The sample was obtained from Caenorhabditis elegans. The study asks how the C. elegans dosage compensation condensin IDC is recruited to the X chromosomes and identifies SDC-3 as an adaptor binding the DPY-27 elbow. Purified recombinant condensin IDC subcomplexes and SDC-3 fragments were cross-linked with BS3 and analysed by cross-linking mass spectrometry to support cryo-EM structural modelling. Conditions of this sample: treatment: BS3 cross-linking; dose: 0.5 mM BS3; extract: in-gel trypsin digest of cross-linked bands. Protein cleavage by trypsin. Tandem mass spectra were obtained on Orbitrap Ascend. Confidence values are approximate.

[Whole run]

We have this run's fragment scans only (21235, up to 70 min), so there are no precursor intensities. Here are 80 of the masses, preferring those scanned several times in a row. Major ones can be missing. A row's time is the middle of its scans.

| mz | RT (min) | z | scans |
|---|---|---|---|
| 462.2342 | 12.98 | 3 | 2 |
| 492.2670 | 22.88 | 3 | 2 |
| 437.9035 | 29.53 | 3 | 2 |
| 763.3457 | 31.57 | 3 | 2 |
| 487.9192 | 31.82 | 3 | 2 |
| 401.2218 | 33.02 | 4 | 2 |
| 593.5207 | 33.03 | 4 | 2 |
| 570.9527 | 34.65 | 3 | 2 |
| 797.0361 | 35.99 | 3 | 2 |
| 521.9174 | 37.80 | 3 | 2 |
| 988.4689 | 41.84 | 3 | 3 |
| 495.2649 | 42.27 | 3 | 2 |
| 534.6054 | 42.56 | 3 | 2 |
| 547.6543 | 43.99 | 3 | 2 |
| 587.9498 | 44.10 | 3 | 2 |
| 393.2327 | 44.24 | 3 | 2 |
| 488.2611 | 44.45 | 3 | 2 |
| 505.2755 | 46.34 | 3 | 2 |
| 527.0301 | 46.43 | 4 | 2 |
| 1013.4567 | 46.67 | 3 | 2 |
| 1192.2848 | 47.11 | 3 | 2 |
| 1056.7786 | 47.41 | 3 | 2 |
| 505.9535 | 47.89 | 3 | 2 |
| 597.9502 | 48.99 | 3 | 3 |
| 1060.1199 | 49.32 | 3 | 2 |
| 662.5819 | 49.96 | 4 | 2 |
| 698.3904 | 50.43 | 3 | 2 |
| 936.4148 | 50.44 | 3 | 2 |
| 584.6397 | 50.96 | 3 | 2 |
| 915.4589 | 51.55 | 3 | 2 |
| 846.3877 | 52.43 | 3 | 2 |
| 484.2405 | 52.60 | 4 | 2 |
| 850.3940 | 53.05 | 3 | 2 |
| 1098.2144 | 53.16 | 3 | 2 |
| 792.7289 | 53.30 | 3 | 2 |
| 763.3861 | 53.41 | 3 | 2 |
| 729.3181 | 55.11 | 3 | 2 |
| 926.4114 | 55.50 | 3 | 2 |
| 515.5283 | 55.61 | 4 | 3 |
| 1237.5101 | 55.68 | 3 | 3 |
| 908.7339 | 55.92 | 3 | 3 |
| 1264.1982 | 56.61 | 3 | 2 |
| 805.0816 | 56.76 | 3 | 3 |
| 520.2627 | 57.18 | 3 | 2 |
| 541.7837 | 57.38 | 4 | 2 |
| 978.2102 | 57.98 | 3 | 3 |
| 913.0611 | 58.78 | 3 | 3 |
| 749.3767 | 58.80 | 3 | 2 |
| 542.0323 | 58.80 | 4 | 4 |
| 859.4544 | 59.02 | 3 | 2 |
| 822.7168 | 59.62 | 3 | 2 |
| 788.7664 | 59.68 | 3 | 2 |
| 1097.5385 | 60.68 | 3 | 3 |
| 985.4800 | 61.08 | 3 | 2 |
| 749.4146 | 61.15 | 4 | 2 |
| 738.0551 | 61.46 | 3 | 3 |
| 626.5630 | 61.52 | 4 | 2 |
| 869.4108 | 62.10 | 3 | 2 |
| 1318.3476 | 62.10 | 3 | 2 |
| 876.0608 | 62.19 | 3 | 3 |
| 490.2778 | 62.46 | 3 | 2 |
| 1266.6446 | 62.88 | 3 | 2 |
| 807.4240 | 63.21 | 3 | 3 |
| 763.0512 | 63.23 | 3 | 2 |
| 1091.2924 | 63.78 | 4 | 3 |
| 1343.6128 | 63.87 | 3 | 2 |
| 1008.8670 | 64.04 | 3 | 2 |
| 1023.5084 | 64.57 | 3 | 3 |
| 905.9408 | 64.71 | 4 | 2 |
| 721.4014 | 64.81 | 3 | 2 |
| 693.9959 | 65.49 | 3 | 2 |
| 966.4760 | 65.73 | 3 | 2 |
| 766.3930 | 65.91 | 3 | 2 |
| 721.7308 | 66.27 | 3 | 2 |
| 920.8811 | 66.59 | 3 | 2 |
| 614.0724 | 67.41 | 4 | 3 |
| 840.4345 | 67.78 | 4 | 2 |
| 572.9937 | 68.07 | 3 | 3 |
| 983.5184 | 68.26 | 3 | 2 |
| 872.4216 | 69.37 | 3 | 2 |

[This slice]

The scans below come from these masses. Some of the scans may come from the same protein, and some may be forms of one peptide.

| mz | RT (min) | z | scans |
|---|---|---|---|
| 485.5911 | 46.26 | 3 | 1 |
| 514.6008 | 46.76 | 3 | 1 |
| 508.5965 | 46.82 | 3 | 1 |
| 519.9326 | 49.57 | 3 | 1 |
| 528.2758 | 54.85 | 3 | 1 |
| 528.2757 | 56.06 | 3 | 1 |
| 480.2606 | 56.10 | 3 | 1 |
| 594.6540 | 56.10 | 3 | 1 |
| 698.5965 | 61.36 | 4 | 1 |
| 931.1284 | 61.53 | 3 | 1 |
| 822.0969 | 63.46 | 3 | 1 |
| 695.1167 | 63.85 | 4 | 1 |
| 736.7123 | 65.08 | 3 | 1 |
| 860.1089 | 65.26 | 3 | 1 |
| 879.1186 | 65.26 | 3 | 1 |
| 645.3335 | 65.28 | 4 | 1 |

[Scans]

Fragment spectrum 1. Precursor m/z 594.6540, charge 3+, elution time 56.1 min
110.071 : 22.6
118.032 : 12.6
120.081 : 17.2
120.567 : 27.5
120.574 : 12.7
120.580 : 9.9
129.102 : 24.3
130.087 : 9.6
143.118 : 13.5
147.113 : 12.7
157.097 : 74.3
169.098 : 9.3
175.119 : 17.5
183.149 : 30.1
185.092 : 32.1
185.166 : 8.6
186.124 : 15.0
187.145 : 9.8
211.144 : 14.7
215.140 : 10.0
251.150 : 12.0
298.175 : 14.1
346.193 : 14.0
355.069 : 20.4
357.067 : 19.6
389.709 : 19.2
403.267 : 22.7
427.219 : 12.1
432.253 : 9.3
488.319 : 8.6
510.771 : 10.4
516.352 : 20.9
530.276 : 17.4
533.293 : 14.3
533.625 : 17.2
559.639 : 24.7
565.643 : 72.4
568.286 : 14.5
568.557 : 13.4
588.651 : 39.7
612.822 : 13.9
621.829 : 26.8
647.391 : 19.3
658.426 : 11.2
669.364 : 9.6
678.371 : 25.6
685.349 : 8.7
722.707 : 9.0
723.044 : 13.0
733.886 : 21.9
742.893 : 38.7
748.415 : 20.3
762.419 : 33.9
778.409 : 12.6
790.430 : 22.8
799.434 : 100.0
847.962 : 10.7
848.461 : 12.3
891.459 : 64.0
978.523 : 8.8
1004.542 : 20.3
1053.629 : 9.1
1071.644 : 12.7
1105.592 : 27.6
Proposed sequence: SPLEIHTIEDMIK(+57.02)AK
Match probability: 0.75
Alternatives: other (prob. 0.25)
Peak labels: 147.11 -> y1+, 403.27 -> y3+, 516.35 -> y4+, 647.39 -> y5+, 762.42 -> y6+, 891.46 -> y7+, 1004.54 -> y8+, 1105.59 -> y9+, 621.83 -> y10++, 678.37 -> y11++, 742.89 -> y12++, 799.43 -> y13++, 533.29 -> y13+++, 847.96 -> y14++, 565.64 -> y14+++, 185.09 -> b2+, 298.18 -> b3+, 427.22 -> b4+, 778.41 -> b7+, 389.71 -> b7++, 510.77 -> b9++, 568.29 -> b10++, 129.10 -> y1-H2O+, 130.09 -> y1-NH3+, 612.82 -> y10-H2O++, 669.36 -> y11-H2O++, 733.89 -> y12-H2O++, 790.43 -> y13-H2O++, 157.10 -> a2+, 588.65 -> p-H2O+++, 183.15 -> PL-CO internal, 187.15 -> TI-CO internal, 211.14 -> PL internal, 215.14 -> TI internal, 251.15 -> IH internal, 110.07 -> imm(H), 533.63 -> y13+++ 13C, 848.46 -> y14++ 13C

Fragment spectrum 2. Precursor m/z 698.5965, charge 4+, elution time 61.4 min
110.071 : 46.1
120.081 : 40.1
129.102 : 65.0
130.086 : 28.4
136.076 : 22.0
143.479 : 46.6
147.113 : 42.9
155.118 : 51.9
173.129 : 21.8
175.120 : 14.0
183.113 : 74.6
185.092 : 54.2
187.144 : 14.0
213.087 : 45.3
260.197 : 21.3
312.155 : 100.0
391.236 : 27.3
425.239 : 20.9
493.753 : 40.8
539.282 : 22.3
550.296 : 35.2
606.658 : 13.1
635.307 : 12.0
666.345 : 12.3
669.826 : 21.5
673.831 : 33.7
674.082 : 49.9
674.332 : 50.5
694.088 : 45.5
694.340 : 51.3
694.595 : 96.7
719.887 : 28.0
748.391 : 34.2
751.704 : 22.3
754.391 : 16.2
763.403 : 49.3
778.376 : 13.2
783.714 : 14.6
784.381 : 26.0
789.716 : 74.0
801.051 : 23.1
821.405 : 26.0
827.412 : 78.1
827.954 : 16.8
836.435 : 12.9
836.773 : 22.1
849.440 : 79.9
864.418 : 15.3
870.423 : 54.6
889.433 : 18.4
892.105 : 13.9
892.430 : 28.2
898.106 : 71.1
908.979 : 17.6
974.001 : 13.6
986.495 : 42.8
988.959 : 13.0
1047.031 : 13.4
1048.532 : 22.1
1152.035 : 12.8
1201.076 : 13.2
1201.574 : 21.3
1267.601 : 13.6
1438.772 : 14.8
Proposed sequence: (+26.02)-VGELNC(+57.02)FEYKSPLEIHTIEDMIK
Match probability: 0.85
Alternatives: other (prob. 0.15)
Peak labels: 147.11 -> y1+, 260.20 -> y2+, 391.24 -> y3+, 635.31 -> y5+, 748.39 -> y6+, 849.44 -> y7+, 986.50 -> y8+, 493.75 -> y8++, 550.30 -> y9++, 1438.77 -> y12+, 719.89 -> y12++, 763.40 -> y13++, 908.98 -> y15++, 1047.03 -> y17++, 751.70 -> y18+++, 789.72 -> y19+++, 827.41 -> y20+++, 870.42 -> y21+++, 889.43 -> y22+++, 183.11 -> b2+, 312.16 -> b3+, 425.24 -> b4+, 539.28 -> b5+, 1201.08 -> b20++, 801.05 -> b20+++, 129.10 -> y1-H2O+, 130.09 -> y1-NH3+, 754.39 -> y13-H2O++, 155.12 -> a2+, 694.09 -> p-H2O++++, 694.34 -> p-NH3++++, 185.09 -> SP internal, 110.07 -> imm(H), 120.08 -> imm(F), 136.08 -> imm(Y), 694.60 -> p-NH3++++ 13C, 1201.57 -> b20++ 13C

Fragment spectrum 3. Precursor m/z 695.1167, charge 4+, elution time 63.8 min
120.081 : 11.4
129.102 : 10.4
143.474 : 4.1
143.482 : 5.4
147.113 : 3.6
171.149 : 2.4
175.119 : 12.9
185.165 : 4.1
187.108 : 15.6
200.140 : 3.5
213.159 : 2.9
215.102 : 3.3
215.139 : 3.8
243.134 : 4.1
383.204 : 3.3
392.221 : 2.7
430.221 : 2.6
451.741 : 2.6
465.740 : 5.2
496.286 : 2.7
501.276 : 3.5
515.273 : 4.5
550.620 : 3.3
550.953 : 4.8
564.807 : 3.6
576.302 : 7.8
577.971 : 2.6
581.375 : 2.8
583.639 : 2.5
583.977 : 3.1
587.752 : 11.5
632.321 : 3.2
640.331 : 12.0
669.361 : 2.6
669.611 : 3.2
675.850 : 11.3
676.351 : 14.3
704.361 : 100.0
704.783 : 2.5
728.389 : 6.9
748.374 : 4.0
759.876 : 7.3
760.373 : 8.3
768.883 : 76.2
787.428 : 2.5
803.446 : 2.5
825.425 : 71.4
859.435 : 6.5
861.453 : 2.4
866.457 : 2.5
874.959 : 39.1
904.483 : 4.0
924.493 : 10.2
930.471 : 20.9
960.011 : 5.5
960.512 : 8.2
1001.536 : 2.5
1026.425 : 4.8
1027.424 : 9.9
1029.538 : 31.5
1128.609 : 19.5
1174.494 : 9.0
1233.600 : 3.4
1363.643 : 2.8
Proposed sequence: AKASIQEMAVVLEGAQC(+57.02)IIGYRVDR
Match probability: 0.99
Peak labels: 175.12 -> y1+, 383.20 -> y6++, 496.29 -> y8++, 576.30 -> y9++, 640.33 -> y10++, 675.85 -> y11++, 704.36 -> y12++, 768.88 -> y13++, 825.43 -> y14++, 550.62 -> y14+++, 874.96 -> y15++, 583.64 -> y15+++, 924.49 -> y16++, 960.01 -> y17++, 200.14 -> b2+, 728.39 -> b7+, 859.44 -> b8+, 430.22 -> b8++, 930.47 -> b9+, 465.74 -> b9++, 1029.54 -> b10+, 515.27 -> b10++, 1128.61 -> b11+, 564.81 -> b11++, 748.37 -> y6-NH3+, 861.45 -> y7-NH3+, 759.88 -> y13-H2O++, 760.37 -> y13-NH3++, 185.17 -> VL-CO internal, 187.11 -> VD-CO internal, 213.16 -> VL internal, 215.10 -> VD internal, 215.14 -> LE-CO internal, 243.13 -> LE internal, 550.95 -> y14+++ 13C, 583.98 -> y15+++ 13C, 676.35 -> y11++ 13C, 960.51 -> y17++ 13C

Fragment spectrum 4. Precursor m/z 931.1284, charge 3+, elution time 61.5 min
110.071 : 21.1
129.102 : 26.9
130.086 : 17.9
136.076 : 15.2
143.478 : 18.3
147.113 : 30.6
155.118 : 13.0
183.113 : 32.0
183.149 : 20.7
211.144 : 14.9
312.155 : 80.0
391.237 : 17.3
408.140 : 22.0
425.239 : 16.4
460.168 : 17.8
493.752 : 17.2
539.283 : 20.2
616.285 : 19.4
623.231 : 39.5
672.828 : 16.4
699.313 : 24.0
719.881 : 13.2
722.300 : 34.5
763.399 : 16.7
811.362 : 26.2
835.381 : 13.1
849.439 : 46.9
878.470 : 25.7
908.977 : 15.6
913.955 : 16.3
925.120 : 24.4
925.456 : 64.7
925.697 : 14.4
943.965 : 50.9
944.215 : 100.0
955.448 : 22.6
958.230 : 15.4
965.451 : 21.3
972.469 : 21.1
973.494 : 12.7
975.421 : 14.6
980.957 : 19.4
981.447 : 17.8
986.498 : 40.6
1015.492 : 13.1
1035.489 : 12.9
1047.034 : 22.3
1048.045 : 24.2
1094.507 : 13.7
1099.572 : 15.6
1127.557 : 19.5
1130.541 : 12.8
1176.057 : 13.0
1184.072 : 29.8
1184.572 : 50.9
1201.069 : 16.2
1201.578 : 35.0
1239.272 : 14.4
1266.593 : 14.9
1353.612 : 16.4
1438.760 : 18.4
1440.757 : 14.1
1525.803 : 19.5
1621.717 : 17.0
The same neutral mass as scan 2, in a different charge state and at about the same time. The peaks in common include scan 2's y7+, y8+, y8++, y12+, y12++, y13++, y15++ and y17++.
Proposed sequence: (+26.02)-VGELNC(+57.02)FEYKSPLEIHTIEDMIK
Match probability: 0.90
Peak labels: 147.11 -> y1+, 391.24 -> y3+, 849.44 -> y7+, 986.50 -> y8+, 493.75 -> y8++, 1099.57 -> y9+, 1438.76 -> y12+, 719.88 -> y12++, 1525.80 -> y13+, 763.40 -> y13++, 908.98 -> y15++, 973.49 -> y16++, 1047.03 -> y17++, 1184.07 -> y19++, 183.11 -> b2+, 312.16 -> b3+, 425.24 -> b4+, 539.28 -> b5+, 699.31 -> b6+, 975.42 -> b8+, 1266.59 -> b10+, 1353.61 -> b11+, 1201.07 -> b20++, 129.10 -> y1-H2O+, 130.09 -> y1-NH3+, 155.12 -> a2+, 925.12 -> p-H2O+++, 925.46 -> p-NH3+++, 183.15 -> PL-CO internal, 211.14 -> PL internal, 110.07 -> imm(H), 136.08 -> imm(Y), 1184.57 -> y19++ 13C, 1201.58 -> b20++ 13C

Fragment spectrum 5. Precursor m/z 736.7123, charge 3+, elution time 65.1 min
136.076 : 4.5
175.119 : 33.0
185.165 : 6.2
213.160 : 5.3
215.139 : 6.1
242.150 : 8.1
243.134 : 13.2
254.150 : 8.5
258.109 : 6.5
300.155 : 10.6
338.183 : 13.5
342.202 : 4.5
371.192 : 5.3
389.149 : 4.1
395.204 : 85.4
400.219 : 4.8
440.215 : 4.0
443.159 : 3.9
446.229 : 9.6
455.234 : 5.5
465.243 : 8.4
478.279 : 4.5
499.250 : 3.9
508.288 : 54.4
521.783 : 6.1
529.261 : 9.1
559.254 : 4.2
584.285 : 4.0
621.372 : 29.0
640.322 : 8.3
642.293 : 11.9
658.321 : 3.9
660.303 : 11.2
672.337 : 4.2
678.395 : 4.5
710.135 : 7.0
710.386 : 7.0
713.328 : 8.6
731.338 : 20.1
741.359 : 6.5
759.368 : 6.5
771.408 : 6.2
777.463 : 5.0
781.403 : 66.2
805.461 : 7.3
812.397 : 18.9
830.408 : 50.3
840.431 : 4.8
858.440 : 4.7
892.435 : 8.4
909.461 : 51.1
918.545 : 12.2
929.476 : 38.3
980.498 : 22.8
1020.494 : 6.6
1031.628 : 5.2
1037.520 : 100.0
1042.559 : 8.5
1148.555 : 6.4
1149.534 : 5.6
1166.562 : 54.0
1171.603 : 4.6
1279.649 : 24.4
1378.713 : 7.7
Proposed sequence: ASIQEMAVVLEGAQC(+57.02)IIGYR
Match probability: 0.99
Peak labels: 175.12 -> y1+, 338.18 -> y2+, 395.20 -> y3+, 508.29 -> y4+, 621.37 -> y5+, 781.40 -> y6+, 909.46 -> y7+, 455.23 -> y7++, 980.50 -> y8+, 1037.52 -> y9+, 1166.56 -> y10+, 1279.65 -> y11+, 640.32 -> y11++, 1378.71 -> y12+, 840.43 -> y15++, 400.22 -> b4+, 529.26 -> b5+, 660.30 -> b6+, 731.34 -> b7+, 830.41 -> b8+, 929.48 -> b9+, 1042.56 -> b10+, 1171.60 -> b11+, 892.44 -> y7-NH3+, 1020.49 -> y9-NH3+, 1148.56 -> y10-H2O+, 1149.53 -> y10-NH3+, 254.15 -> b3-H2O+, 642.29 -> b6-H2O+, 713.33 -> b7-H2O+, 812.40 -> b8-H2O+, 185.17 -> VL-CO internal, 213.16 -> VL internal, 215.14 -> LE-CO internal, 242.15 -> IQ internal, 243.13 -> LE internal, 258.11 -> QE internal, 300.16 -> LEG internal, 342.20 -> VLE internal, 371.19 -> IQE internal, 389.15 -> QEM internal, 136.08 -> imm(Y)

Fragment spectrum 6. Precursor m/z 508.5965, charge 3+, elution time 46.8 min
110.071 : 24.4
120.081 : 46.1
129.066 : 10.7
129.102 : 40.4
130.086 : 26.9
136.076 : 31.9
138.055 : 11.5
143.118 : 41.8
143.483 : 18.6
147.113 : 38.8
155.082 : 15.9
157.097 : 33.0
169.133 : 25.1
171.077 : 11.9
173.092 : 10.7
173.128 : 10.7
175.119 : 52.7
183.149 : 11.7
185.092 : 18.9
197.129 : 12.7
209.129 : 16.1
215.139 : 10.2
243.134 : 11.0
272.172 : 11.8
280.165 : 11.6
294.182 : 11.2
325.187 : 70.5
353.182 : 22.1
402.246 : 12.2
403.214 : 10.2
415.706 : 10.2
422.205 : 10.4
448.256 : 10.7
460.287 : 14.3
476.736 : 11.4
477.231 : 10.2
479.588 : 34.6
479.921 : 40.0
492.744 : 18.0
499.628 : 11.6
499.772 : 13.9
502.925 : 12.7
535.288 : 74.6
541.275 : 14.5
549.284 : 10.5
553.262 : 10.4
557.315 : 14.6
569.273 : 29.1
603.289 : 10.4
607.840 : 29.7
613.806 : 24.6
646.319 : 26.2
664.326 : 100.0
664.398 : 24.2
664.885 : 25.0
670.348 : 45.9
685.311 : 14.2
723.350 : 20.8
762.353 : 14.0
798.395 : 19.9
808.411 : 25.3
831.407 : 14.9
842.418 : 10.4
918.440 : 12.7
Proposed sequence: SPLEIHT(-18.01)IEDM(+15.99)IK
Match probability: 0.20
Alternatives: SPLEIHTIED(-18.01)M(+15.99)IK (prob. 0.10); SPLEIHTIE(-18.01)DM(+15.99)IK (prob. 0.10); other (prob. 0.60)
Peak labels for the first candidate: 147.11 -> y1+, 492.74 -> y8++, 549.28 -> y9++, 613.81 -> y10++, 670.35 -> y11++, 479.59 -> y12+++, 185.09 -> b2+, 129.10 -> y1-H2O+, 130.09 -> y1-NH3+, 415.71 -> y7-NH3++, 280.17 -> b3-H2O+, 157.10 -> a2+, 502.93 -> p-NH3+++, 110.07 -> imm(H), 479.92 -> y12+++ 13C

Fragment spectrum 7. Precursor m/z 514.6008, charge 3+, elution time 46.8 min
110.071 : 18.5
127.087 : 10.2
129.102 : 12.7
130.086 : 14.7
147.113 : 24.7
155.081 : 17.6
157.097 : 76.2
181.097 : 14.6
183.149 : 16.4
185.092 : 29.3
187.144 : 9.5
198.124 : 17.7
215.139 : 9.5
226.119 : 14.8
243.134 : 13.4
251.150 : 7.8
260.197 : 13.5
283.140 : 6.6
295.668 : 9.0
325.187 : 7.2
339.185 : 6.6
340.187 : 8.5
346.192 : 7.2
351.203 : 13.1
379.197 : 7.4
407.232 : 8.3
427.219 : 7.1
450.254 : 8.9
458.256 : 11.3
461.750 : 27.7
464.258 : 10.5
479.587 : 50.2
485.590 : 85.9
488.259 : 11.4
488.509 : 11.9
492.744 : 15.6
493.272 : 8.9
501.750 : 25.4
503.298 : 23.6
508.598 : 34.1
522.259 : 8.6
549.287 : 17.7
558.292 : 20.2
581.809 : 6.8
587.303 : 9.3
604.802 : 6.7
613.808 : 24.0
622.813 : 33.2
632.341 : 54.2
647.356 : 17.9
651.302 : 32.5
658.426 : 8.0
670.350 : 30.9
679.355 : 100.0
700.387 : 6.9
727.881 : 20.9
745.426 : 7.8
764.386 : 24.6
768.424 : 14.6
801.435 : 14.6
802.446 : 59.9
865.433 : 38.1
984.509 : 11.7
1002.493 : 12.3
Proposed sequence: SPLEIHTIEDM(+15.99)IK
Match probability: 0.99
Peak labels: 147.11 -> y1+, 260.20 -> y2+, 407.23 -> y3+, 522.26 -> y4+, 651.30 -> y5+, 764.39 -> y6+, 865.43 -> y7+, 1002.49 -> y8+, 501.75 -> y8++, 558.29 -> y9++, 622.81 -> y10++, 679.36 -> y11++, 727.88 -> y12++, 485.59 -> y12+++, 185.09 -> b2+, 427.22 -> b4+, 339.19 -> b6++, 129.10 -> y1-H2O+, 130.09 -> y1-NH3+, 587.30 -> y5-CH4SO+, 700.39 -> y6-CH4SO+, 801.44 -> y7-CH4SO+, 492.74 -> y8-H2O++, 549.29 -> y9-H2O++, 613.81 -> y10-H2O++, 647.36 -> y11-CH4SO++, 670.35 -> y11-H2O++, 157.10 -> a2+, 493.27 -> p-CH4SO+++, 508.60 -> p-H2O+++, 187.14 -> TI-CO internal, 215.14 -> TI internal, 243.13 -> LE internal, 251.15 -> IH internal, 340.19 -> PLE internal, 110.07 -> imm(H)

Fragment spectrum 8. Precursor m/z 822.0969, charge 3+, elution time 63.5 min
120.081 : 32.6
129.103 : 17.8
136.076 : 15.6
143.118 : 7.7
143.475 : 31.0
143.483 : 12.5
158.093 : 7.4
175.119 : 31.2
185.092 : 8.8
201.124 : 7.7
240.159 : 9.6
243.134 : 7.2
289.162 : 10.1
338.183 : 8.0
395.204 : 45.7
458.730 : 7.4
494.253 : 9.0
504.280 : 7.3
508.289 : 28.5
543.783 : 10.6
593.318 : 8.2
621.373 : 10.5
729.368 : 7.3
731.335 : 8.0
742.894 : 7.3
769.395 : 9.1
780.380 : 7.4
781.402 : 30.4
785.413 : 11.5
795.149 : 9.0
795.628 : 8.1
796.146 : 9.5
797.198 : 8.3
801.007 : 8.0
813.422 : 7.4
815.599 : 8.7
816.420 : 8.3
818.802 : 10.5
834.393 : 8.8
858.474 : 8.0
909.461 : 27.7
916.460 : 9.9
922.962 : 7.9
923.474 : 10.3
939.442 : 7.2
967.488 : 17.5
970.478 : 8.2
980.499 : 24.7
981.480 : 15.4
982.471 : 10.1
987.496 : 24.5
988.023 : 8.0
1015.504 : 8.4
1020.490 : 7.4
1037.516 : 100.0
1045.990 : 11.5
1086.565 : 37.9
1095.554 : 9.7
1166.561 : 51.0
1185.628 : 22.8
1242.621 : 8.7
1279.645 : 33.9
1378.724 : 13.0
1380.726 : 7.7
Proposed sequence: AK(+57.02)ASIQEMAVVLEGAQC(+57.02)IIGYR
Match probability: 0.40
Alternatives: AKASIQE(+57.02)MAVVLEGAQC(+57.02)IIGYR (prob. 0.15); (+57.02)-AKASIQEMAVVLEGAQC(+57.02)IIGYR (prob. 0.10); other (prob. 0.35)
Peak labels for the first candidate: 175.12 -> y1+, 338.18 -> y2+, 395.20 -> y3+, 508.29 -> y4+, 621.37 -> y5+, 781.40 -> y6+, 909.46 -> y7+, 980.50 -> y8+, 1037.52 -> y9+, 1166.56 -> y10+, 1279.65 -> y11+, 1378.72 -> y12+, 785.41 -> b7+, 916.46 -> b8+, 458.73 -> b8++, 987.50 -> b9+, 494.25 -> b9++, 1086.57 -> b10+, 543.78 -> b10++, 1185.63 -> b11+, 593.32 -> b11++, 742.89 -> b14++, 158.09 -> y1-NH3+, 1020.49 -> y9-NH3+, 1095.55 -> y20-H2O++, 120.08 -> b2-H2O++, 970.48 -> b9-NH3+, 816.42 -> p-NH3+++, 201.12 -> SI internal, 243.13 -> LE internal, 136.08 -> imm(Y)

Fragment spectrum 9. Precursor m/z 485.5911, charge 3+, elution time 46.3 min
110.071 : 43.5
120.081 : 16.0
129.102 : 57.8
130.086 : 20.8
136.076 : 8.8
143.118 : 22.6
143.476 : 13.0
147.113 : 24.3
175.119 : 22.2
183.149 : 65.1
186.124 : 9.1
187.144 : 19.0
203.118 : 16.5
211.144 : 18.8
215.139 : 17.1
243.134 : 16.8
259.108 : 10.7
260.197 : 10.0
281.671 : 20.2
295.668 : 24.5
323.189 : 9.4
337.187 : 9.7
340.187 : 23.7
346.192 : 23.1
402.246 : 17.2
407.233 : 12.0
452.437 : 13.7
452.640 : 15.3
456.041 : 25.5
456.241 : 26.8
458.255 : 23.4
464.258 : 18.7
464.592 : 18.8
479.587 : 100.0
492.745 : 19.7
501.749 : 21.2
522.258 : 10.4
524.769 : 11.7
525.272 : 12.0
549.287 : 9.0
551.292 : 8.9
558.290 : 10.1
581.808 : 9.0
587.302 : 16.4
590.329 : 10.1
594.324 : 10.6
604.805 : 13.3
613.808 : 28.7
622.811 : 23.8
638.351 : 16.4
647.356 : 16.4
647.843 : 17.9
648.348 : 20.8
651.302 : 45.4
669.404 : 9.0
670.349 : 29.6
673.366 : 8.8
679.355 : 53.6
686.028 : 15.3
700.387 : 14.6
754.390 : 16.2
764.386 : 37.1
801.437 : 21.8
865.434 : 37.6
Compared with scan 7, the neutral mass is about 87.03 Da lighter. The peaks in common include scan 7's y4+, y5+, y6+, y7+, y8++, y9++, y10++ and y11++. Moved by the same mass, divided by the ion's charge: that scan's b4+ to 340.19 (b3+ here), b6++ to 295.67 (b5++ here).
Proposed sequence: PLEIHTIEDM(+15.99)IK
Match probability: 0.99
Peak labels: 147.11 -> y1+, 260.20 -> y2+, 407.23 -> y3+, 522.26 -> y4+, 651.30 -> y5+, 764.39 -> y6+, 865.43 -> y7+, 501.75 -> y8++, 558.29 -> y9++, 622.81 -> y10++, 679.36 -> y11++, 211.14 -> b2+, 340.19 -> b3+, 590.33 -> b5+, 295.67 -> b5++, 346.19 -> b6++, 524.77 -> b9++, 129.10 -> y1-H2O+, 130.09 -> y1-NH3+, 587.30 -> y5-CH4SO+, 700.39 -> y6-CH4SO+, 801.44 -> y7-CH4SO+, 492.75 -> y8-H2O++, 549.29 -> y9-H2O++, 613.81 -> y10-H2O++, 647.36 -> y11-CH4SO++, 670.35 -> y11-H2O++, 673.37 -> b6-H2O+, 337.19 -> b6-H2O++, 458.26 -> b8-H2O++, 183.15 -> a2+, 464.26 -> p-CH4SO+++, 479.59 -> p-H2O+++, 187.14 -> TI-CO internal, 215.14 -> TI internal, 243.13 -> LE internal, 110.07 -> imm(H), 464.59 -> p-CH4SO+++ 13C, 525.27 -> b9++ 13C

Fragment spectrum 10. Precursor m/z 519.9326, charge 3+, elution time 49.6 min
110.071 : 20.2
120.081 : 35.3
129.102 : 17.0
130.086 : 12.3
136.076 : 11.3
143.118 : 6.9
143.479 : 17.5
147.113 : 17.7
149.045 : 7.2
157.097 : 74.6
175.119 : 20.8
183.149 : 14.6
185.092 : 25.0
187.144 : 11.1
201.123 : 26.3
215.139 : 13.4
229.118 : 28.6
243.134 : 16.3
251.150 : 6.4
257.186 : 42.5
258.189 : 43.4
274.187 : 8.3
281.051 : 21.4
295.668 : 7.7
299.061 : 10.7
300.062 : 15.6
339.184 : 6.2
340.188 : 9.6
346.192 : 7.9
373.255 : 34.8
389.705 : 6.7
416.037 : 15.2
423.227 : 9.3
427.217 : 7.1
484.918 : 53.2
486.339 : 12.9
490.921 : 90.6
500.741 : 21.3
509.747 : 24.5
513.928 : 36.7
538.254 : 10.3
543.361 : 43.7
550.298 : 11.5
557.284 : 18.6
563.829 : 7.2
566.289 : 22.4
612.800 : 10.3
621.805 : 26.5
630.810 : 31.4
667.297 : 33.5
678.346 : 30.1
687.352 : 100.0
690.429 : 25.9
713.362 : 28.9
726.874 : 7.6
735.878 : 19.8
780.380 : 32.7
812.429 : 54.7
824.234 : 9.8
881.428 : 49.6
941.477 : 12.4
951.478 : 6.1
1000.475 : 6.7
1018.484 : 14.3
Compared with scan 7, the neutral mass is about 16.00 Da heavier. Shared peaks include that scan's b2+, b4+, b6++ and y1+. Moved by the same mass: that scan's y3+ to 423.23, y4+ to 538.25, y5+ to 667.30, y6+ to 780.38, y7+ to 881.43.
Proposed sequence: SPLEIHTIEDM(+31.99)IK
Match probability: 0.90
Peak labels: 147.11 -> y1+, 423.23 -> y3+, 538.25 -> y4+, 667.30 -> y5+, 780.38 -> y6+, 881.43 -> y7+, 1018.48 -> y8+, 509.75 -> y8++, 566.29 -> y9++, 630.81 -> y10++, 687.35 -> y11++, 735.88 -> y12++, 490.92 -> y12+++, 185.09 -> b2+, 427.22 -> b4+, 339.18 -> b6++, 389.71 -> b7++, 129.10 -> y1-H2O+, 130.09 -> y1-NH3+, 1000.48 -> y8-H2O+, 500.74 -> y8-H2O++, 557.28 -> y9-H2O++, 621.81 -> y10-H2O++, 678.35 -> y11-H2O++, 726.87 -> y12-H2O++, 157.10 -> a2+, 513.93 -> p-H2O+++, 187.14 -> TI-CO internal, 215.14 -> TI internal, 243.13 -> LE internal, 251.15 -> IH internal, 340.19 -> PLE internal, 110.07 -> imm(H)

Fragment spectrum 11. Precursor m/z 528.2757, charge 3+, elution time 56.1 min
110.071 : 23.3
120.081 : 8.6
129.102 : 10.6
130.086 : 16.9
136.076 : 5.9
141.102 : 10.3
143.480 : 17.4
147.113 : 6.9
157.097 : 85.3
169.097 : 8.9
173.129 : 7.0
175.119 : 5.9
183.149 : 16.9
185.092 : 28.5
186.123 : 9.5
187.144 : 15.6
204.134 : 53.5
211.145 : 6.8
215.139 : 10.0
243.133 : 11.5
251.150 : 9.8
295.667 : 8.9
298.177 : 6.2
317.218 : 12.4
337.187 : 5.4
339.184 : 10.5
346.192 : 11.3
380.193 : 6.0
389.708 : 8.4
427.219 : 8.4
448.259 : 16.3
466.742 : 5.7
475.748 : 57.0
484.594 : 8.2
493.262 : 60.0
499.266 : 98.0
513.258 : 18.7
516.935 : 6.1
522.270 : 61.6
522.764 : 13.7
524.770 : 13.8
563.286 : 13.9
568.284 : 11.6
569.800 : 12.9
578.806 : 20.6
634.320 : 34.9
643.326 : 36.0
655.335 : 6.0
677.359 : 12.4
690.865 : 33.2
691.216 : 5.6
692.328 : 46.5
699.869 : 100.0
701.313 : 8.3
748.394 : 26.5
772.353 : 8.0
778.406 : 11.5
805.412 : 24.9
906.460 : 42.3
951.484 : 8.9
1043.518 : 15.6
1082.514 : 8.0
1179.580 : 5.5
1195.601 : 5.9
Relative to scan 10, the neutral mass is about 25.03 Da heavier. Shared peaks include scan 10's b2+, b4+, b6++ and b7++. Shifted by that mass: that scan's y3+ to 448.26, y4+ to 563.29, y5+ to 692.33, y6+ to 805.41, y7+ to 906.46.
Proposed sequence: SPLEIHTIEDMIK(+57.02)
Match probability: 0.60
Alternatives: SPLEIHTIEDM(+57.02)IK (prob. 0.10); other (prob. 0.30)
Peak labels for the first candidate: 204.13 -> y1+, 317.22 -> y2+, 448.26 -> y3+, 563.29 -> y4+, 692.33 -> y5+, 805.41 -> y6+, 906.46 -> y7+, 1043.52 -> y8+, 578.81 -> y9++, 643.33 -> y10++, 699.87 -> y11++, 748.39 -> y12++, 499.27 -> y12+++, 185.09 -> b2+, 298.18 -> b3+, 427.22 -> b4+, 677.36 -> b6+, 339.18 -> b6++, 778.41 -> b7+, 389.71 -> b7++, 568.28 -> b10++, 186.12 -> y1-H2O+, 513.26 -> y8-H2O++, 569.80 -> y9-H2O++, 634.32 -> y10-H2O++, 690.87 -> y11-H2O++, 157.10 -> a2+, 183.15 -> PL-CO internal, 187.14 -> TI-CO internal, 211.15 -> PL internal, 215.14 -> TI internal, 243.13 -> LE internal, 251.15 -> IH internal, 380.19 -> EIH internal, 110.07 -> imm(H)

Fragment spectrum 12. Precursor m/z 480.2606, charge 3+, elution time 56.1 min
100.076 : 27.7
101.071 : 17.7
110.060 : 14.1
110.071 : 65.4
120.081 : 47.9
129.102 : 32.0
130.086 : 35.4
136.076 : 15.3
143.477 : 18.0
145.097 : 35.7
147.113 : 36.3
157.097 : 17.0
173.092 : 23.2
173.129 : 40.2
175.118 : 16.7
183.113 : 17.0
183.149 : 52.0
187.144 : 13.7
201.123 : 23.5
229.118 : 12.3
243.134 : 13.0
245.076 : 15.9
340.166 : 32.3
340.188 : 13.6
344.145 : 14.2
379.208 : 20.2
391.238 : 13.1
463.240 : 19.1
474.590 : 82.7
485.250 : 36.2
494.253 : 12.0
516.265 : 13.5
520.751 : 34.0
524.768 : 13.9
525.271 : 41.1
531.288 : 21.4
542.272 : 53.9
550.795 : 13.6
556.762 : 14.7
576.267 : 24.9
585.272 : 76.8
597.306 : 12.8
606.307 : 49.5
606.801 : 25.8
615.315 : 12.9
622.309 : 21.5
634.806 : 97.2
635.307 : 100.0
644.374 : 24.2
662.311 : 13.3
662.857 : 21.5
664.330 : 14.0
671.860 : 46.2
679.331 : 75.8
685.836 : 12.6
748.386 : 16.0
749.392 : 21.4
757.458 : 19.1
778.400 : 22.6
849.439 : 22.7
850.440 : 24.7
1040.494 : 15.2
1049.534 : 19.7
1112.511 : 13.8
Compared with scan 9, the neutral mass is about 15.99 Da lighter. The peaks in common include that scan's b3+, b9++ and y1+. Moved by the same mass: scan 9's y3+ to 391.24, y5+ to 635.31, y6+ to 748.39, y7+ to 849.44.
Proposed sequence: PLEIHTIEDMIK
Match probability: 0.99
Peak labels: 147.11 -> y1+, 391.24 -> y3+, 635.31 -> y5+, 748.39 -> y6+, 849.44 -> y7+, 340.19 -> b3+, 524.77 -> b9++, 129.10 -> y1-H2O+, 130.09 -> y1-NH3+, 606.31 -> y10-NH3++, 183.15 -> a2+, 110.07 -> imm(H), 850.44 -> y7+ 13C

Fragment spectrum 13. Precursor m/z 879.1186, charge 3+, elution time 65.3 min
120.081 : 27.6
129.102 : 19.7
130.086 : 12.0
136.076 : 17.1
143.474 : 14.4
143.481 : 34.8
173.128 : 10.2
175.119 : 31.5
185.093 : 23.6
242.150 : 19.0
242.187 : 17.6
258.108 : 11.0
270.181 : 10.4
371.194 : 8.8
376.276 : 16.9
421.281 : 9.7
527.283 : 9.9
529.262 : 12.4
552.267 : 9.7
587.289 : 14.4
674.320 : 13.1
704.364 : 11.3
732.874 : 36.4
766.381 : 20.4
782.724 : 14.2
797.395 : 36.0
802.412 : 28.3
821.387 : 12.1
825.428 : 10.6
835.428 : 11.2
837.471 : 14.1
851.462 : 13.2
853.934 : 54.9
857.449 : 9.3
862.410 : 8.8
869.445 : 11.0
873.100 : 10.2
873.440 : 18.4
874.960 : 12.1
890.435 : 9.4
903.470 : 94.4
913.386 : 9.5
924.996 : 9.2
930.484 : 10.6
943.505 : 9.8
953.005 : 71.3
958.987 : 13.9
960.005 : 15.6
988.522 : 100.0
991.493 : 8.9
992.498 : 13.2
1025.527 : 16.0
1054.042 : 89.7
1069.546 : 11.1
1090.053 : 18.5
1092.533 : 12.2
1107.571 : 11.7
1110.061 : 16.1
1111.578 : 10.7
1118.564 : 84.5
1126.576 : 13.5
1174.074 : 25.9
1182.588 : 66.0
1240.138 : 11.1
Relative to scan 5, this peptide measures about 427.22 Da heavier. The peaks in common include scan 5's b5+ and y1+. Shifted by that mass, divided by the ion's charge: scan 5's y11++ to 853.93 (y14++ here), y15++ to 1054.04 (y18++ here).
Proposed sequence: ASIQEMAVVLEGAQC(+57.02)IIGYRVD(+57.02)R
Match probability: 0.60
Alternatives: other (prob. 0.40)
Peak labels: 175.12 -> y1+, 704.36 -> y11++, 732.87 -> y12++, 797.40 -> y13++, 853.93 -> y14++, 903.47 -> y15++, 953.01 -> y16++, 988.52 -> y17++, 1054.04 -> y18++, 1118.56 -> y19++, 1182.59 -> y20++, 529.26 -> b5+, 1110.06 -> y19-NH3++, 1174.07 -> y20-NH3++, 1025.53 -> b10-NH3+, 873.44 -> p-NH3+++, 242.15 -> IQ internal, 258.11 -> QE internal, 270.18 -> AVV internal, 371.19 -> IQE internal, 136.08 -> imm(Y)

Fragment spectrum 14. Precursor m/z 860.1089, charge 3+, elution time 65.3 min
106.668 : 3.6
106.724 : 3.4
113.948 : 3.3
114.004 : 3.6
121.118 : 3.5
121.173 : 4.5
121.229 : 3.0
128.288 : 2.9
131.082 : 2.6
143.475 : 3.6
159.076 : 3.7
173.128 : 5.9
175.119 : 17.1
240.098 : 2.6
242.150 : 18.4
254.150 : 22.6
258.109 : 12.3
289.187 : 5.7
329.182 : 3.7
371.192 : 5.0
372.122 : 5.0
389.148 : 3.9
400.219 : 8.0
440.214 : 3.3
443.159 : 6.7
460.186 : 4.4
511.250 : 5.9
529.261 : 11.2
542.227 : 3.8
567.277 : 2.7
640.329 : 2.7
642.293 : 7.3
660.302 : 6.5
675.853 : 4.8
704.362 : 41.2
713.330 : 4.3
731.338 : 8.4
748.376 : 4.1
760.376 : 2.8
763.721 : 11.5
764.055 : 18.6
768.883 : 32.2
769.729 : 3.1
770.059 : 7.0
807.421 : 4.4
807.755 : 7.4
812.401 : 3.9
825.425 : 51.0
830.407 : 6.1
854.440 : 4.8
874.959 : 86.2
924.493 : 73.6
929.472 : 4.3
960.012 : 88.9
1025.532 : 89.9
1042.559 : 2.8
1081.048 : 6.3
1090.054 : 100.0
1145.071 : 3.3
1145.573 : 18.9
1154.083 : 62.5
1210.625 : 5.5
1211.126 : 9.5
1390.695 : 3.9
Compared with scan 3, this peptide measures about 199.13 Da lighter. Recurring here: scan 3's y10++, y11++, y12++, y13++, y14++, y15++, y16++ and y17++. Moved by the same mass: that scan's b7+ to 529.26 (b5+ here), b8+ to 660.30 (b6+ here), b9+ to 731.34 (b7+ here), b10+ to 830.41 (b8+ here), b11+ to 929.47 (b9+ here).
Proposed sequence: ASIQEMAVVLEGAQC(+57.02)IIGYRVDR
Match probability: 0.99
Peak labels: 175.12 -> y1+, 640.33 -> y10++, 675.85 -> y11++, 704.36 -> y12++, 768.88 -> y13++, 825.43 -> y14++, 874.96 -> y15++, 924.49 -> y16++, 960.01 -> y17++, 1025.53 -> y18++, 1090.05 -> y19++, 1154.08 -> y20++, 769.73 -> y20+++, 1210.63 -> y21++, 807.42 -> y21+++, 159.08 -> b2+, 400.22 -> b4+, 529.26 -> b5+, 660.30 -> b6+, 731.34 -> b7+, 830.41 -> b8+, 929.47 -> b9+, 1042.56 -> b10+, 748.38 -> y6-NH3+, 1390.70 -> y12-NH3+, 760.38 -> y13-NH3++, 1081.05 -> y19-H2O++, 1145.57 -> y20-NH3++, 254.15 -> b3-H2O+, 511.25 -> b5-H2O+, 642.29 -> b6-H2O+, 713.33 -> b7-H2O+, 812.40 -> b8-H2O+, 131.08 -> a2+, 854.44 -> p-NH3+++, 240.10 -> QE-H2O internal, 242.15 -> IQ internal, 258.11 -> QE internal, 329.18 -> SIQ internal, 371.19 -> IQE internal, 389.15 -> QEM internal, 460.19 -> QEMA internal, 770.06 -> y20+++ 13C, 807.76 -> y21+++ 13C, 1211.13 -> y21++ 13C

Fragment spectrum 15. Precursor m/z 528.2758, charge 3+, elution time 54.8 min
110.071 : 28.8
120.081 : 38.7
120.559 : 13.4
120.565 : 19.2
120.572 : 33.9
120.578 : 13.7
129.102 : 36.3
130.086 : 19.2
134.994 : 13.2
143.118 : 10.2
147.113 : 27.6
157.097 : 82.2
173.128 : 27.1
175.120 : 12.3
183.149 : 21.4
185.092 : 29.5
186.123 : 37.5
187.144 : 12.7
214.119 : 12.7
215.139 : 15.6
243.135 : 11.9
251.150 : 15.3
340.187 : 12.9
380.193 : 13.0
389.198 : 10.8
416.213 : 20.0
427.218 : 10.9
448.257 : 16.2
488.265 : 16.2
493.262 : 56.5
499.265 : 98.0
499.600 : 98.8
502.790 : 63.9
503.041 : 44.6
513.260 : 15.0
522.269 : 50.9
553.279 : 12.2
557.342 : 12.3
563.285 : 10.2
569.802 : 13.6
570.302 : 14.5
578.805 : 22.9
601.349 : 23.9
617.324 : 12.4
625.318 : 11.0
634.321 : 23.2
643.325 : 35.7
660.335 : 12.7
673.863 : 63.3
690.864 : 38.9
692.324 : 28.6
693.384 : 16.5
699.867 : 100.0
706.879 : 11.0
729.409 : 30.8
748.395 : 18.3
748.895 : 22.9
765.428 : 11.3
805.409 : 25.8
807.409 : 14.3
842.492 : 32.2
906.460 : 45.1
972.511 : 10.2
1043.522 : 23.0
Against scan 10, this peptide measures about 25.03 Da heavier. Shared peaks include scan 10's b2+, b4+ and y1+. Moved by the same mass: that scan's y3+ to 448.26, y4+ to 563.29, y5+ to 692.32, y6+ to 805.41, y7+ to 906.46.
Proposed sequence: SPLEIHTIEDM(+57.02)IK
Match probability: 0.60
Alternatives: SPLEIHTIED(+57.02)MIK (prob. 0.10); other (prob. 0.30)
Peak labels for the first candidate: 147.11 -> y1+, 448.26 -> y3+, 563.29 -> y4+, 692.32 -> y5+, 805.41 -> y6+, 906.46 -> y7+, 1043.52 -> y8+, 578.81 -> y9++, 643.33 -> y10++, 699.87 -> y11++, 748.40 -> y12++, 499.27 -> y12+++, 185.09 -> b2+, 427.22 -> b4+, 129.10 -> y1-H2O+, 130.09 -> y1-NH3+, 513.26 -> y8-H2O++, 569.80 -> y9-H2O++, 634.32 -> y10-H2O++, 690.86 -> y11-H2O++, 157.10 -> a2+, 340.19 -> PLE internal, 380.19 -> EIH internal, 110.07 -> imm(H), 499.60 -> y12+++ 13C, 570.30 -> y9-H2O++ 13C, 748.90 -> y12++ 13C

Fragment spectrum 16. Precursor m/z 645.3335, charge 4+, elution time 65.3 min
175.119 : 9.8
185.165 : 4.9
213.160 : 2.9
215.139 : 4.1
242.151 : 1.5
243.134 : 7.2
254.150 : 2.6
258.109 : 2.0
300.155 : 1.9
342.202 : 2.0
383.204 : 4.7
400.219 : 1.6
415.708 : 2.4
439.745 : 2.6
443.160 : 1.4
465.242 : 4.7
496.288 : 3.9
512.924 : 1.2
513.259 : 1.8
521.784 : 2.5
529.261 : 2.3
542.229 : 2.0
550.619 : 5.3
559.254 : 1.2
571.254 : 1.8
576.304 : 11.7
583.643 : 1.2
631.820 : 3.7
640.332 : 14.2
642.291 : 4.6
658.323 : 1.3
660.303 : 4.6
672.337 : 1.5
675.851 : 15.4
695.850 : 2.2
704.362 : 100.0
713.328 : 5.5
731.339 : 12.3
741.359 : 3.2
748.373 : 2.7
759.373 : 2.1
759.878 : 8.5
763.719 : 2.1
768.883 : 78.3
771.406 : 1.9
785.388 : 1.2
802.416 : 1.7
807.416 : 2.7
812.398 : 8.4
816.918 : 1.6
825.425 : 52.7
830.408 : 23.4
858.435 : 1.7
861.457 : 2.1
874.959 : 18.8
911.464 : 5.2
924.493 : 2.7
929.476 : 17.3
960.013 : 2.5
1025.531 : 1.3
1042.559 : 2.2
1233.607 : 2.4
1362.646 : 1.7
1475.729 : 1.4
Same neutral mass as scan 14, in a different charge state and at about the same time. Recurring here: scan 14's y12++, y13++, y14++, y15++, y16++, y17++, y18++ and y21+++.
Proposed sequence: ASIQEMAVVLEGAQC(+57.02)IIGYRVDR
Match probability: 0.99
Peak labels: 175.12 -> y1+, 383.20 -> y6++, 439.75 -> y7++, 496.29 -> y8++, 576.30 -> y9++, 640.33 -> y10++, 675.85 -> y11++, 704.36 -> y12++, 768.88 -> y13++, 512.92 -> y13+++, 825.43 -> y14++, 550.62 -> y14+++, 874.96 -> y15++, 583.64 -> y15+++, 924.49 -> y16++, 960.01 -> y17++, 1025.53 -> y18++, 807.42 -> y21+++, 400.22 -> b4+, 529.26 -> b5+, 660.30 -> b6+, 731.34 -> b7+, 830.41 -> b8+, 929.48 -> b9+, 1042.56 -> b10+, 748.37 -> y6-NH3+, 861.46 -> y7-NH3+, 631.82 -> y10-NH3++, 695.85 -> y12-NH3++, 759.88 -> y13-H2O++, 816.92 -> y14-NH3++, 254.15 -> b3-H2O+, 642.29 -> b6-H2O+, 713.33 -> b7-H2O+, 812.40 -> b8-H2O+, 911.46 -> b9-H2O+, 802.42 -> a8+, 185.17 -> VL-CO internal, 213.16 -> VL internal, 215.14 -> LE-CO internal, 242.15 -> IQ internal, 243.13 -> LE internal, 258.11 -> QE internal, 300.16 -> LEG internal, 342.20 -> VLE internal, 513.26 -> y13+++ 13C

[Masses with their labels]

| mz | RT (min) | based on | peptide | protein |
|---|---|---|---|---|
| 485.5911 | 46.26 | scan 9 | PLEIHTIEDM(+15.99)IK | dpy-26 |
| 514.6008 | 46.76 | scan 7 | SPLEIHTIEDM(+15.99)IK | dpy-26 |
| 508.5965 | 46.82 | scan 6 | SPLEIHT(-18.01)IEDM(+15.99)IK (only a guess) | dpy-26, if the peptide is right |
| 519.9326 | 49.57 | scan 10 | SPLEIHTIEDM(+31.99)IK | dpy-26 |
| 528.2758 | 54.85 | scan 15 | SPLEIHTIEDM(+57.02)IK (uncertain) | dpy-26, if the peptide is right |
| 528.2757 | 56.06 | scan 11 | SPLEIHTIEDMIK(+57.02) (uncertain) | dpy-26, if the peptide is right |
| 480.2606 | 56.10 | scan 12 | PLEIHTIEDMIK | dpy-26 |
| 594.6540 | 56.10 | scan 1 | SPLEIHTIEDMIK(+57.02)AK (uncertain) | dpy-26, if the peptide is right |
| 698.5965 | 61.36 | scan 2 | (+26.02)-VGELNC(+57.02)FEYKSPLEIHTIEDMIK | dpy-26 |
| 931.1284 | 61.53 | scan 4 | (+26.02)-VGELNC(+57.02)FEYKSPLEIHTIEDMIK | dpy-26 |
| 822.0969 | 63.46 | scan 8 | AK(+57.02)ASIQEMAVVLEGAQC(+57.02)IIGYR (only a guess) | dpy-26, if the peptide is right |
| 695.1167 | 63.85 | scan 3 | AKASIQEMAVVLEGAQC(+57.02)IIGYRVDR | dpy-26 |
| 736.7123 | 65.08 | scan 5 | ASIQEMAVVLEGAQC(+57.02)IIGYR | dpy-26 |
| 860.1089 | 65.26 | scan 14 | ASIQEMAVVLEGAQC(+57.02)IIGYRVDR | dpy-26 |
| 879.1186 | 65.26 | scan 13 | ASIQEMAVVLEGAQC(+57.02)IIGYRVD(+57.02)R (uncertain) | dpy-26, if the peptide is right |
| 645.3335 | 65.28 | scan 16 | ASIQEMAVVLEGAQC(+57.02)IIGYRVDR | dpy-26 |

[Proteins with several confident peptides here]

- Scans 2, 3, 4, 5, 7, 9, 10, 12, 14 and 16: 6 peptides of Condensin complex subunit dpy-26 (dpy-26, G5EGE9). These scans cover residues 67-114 of its 1263 residues. Scans 1, 6, 8, 11, 13 and 15 may belong here too.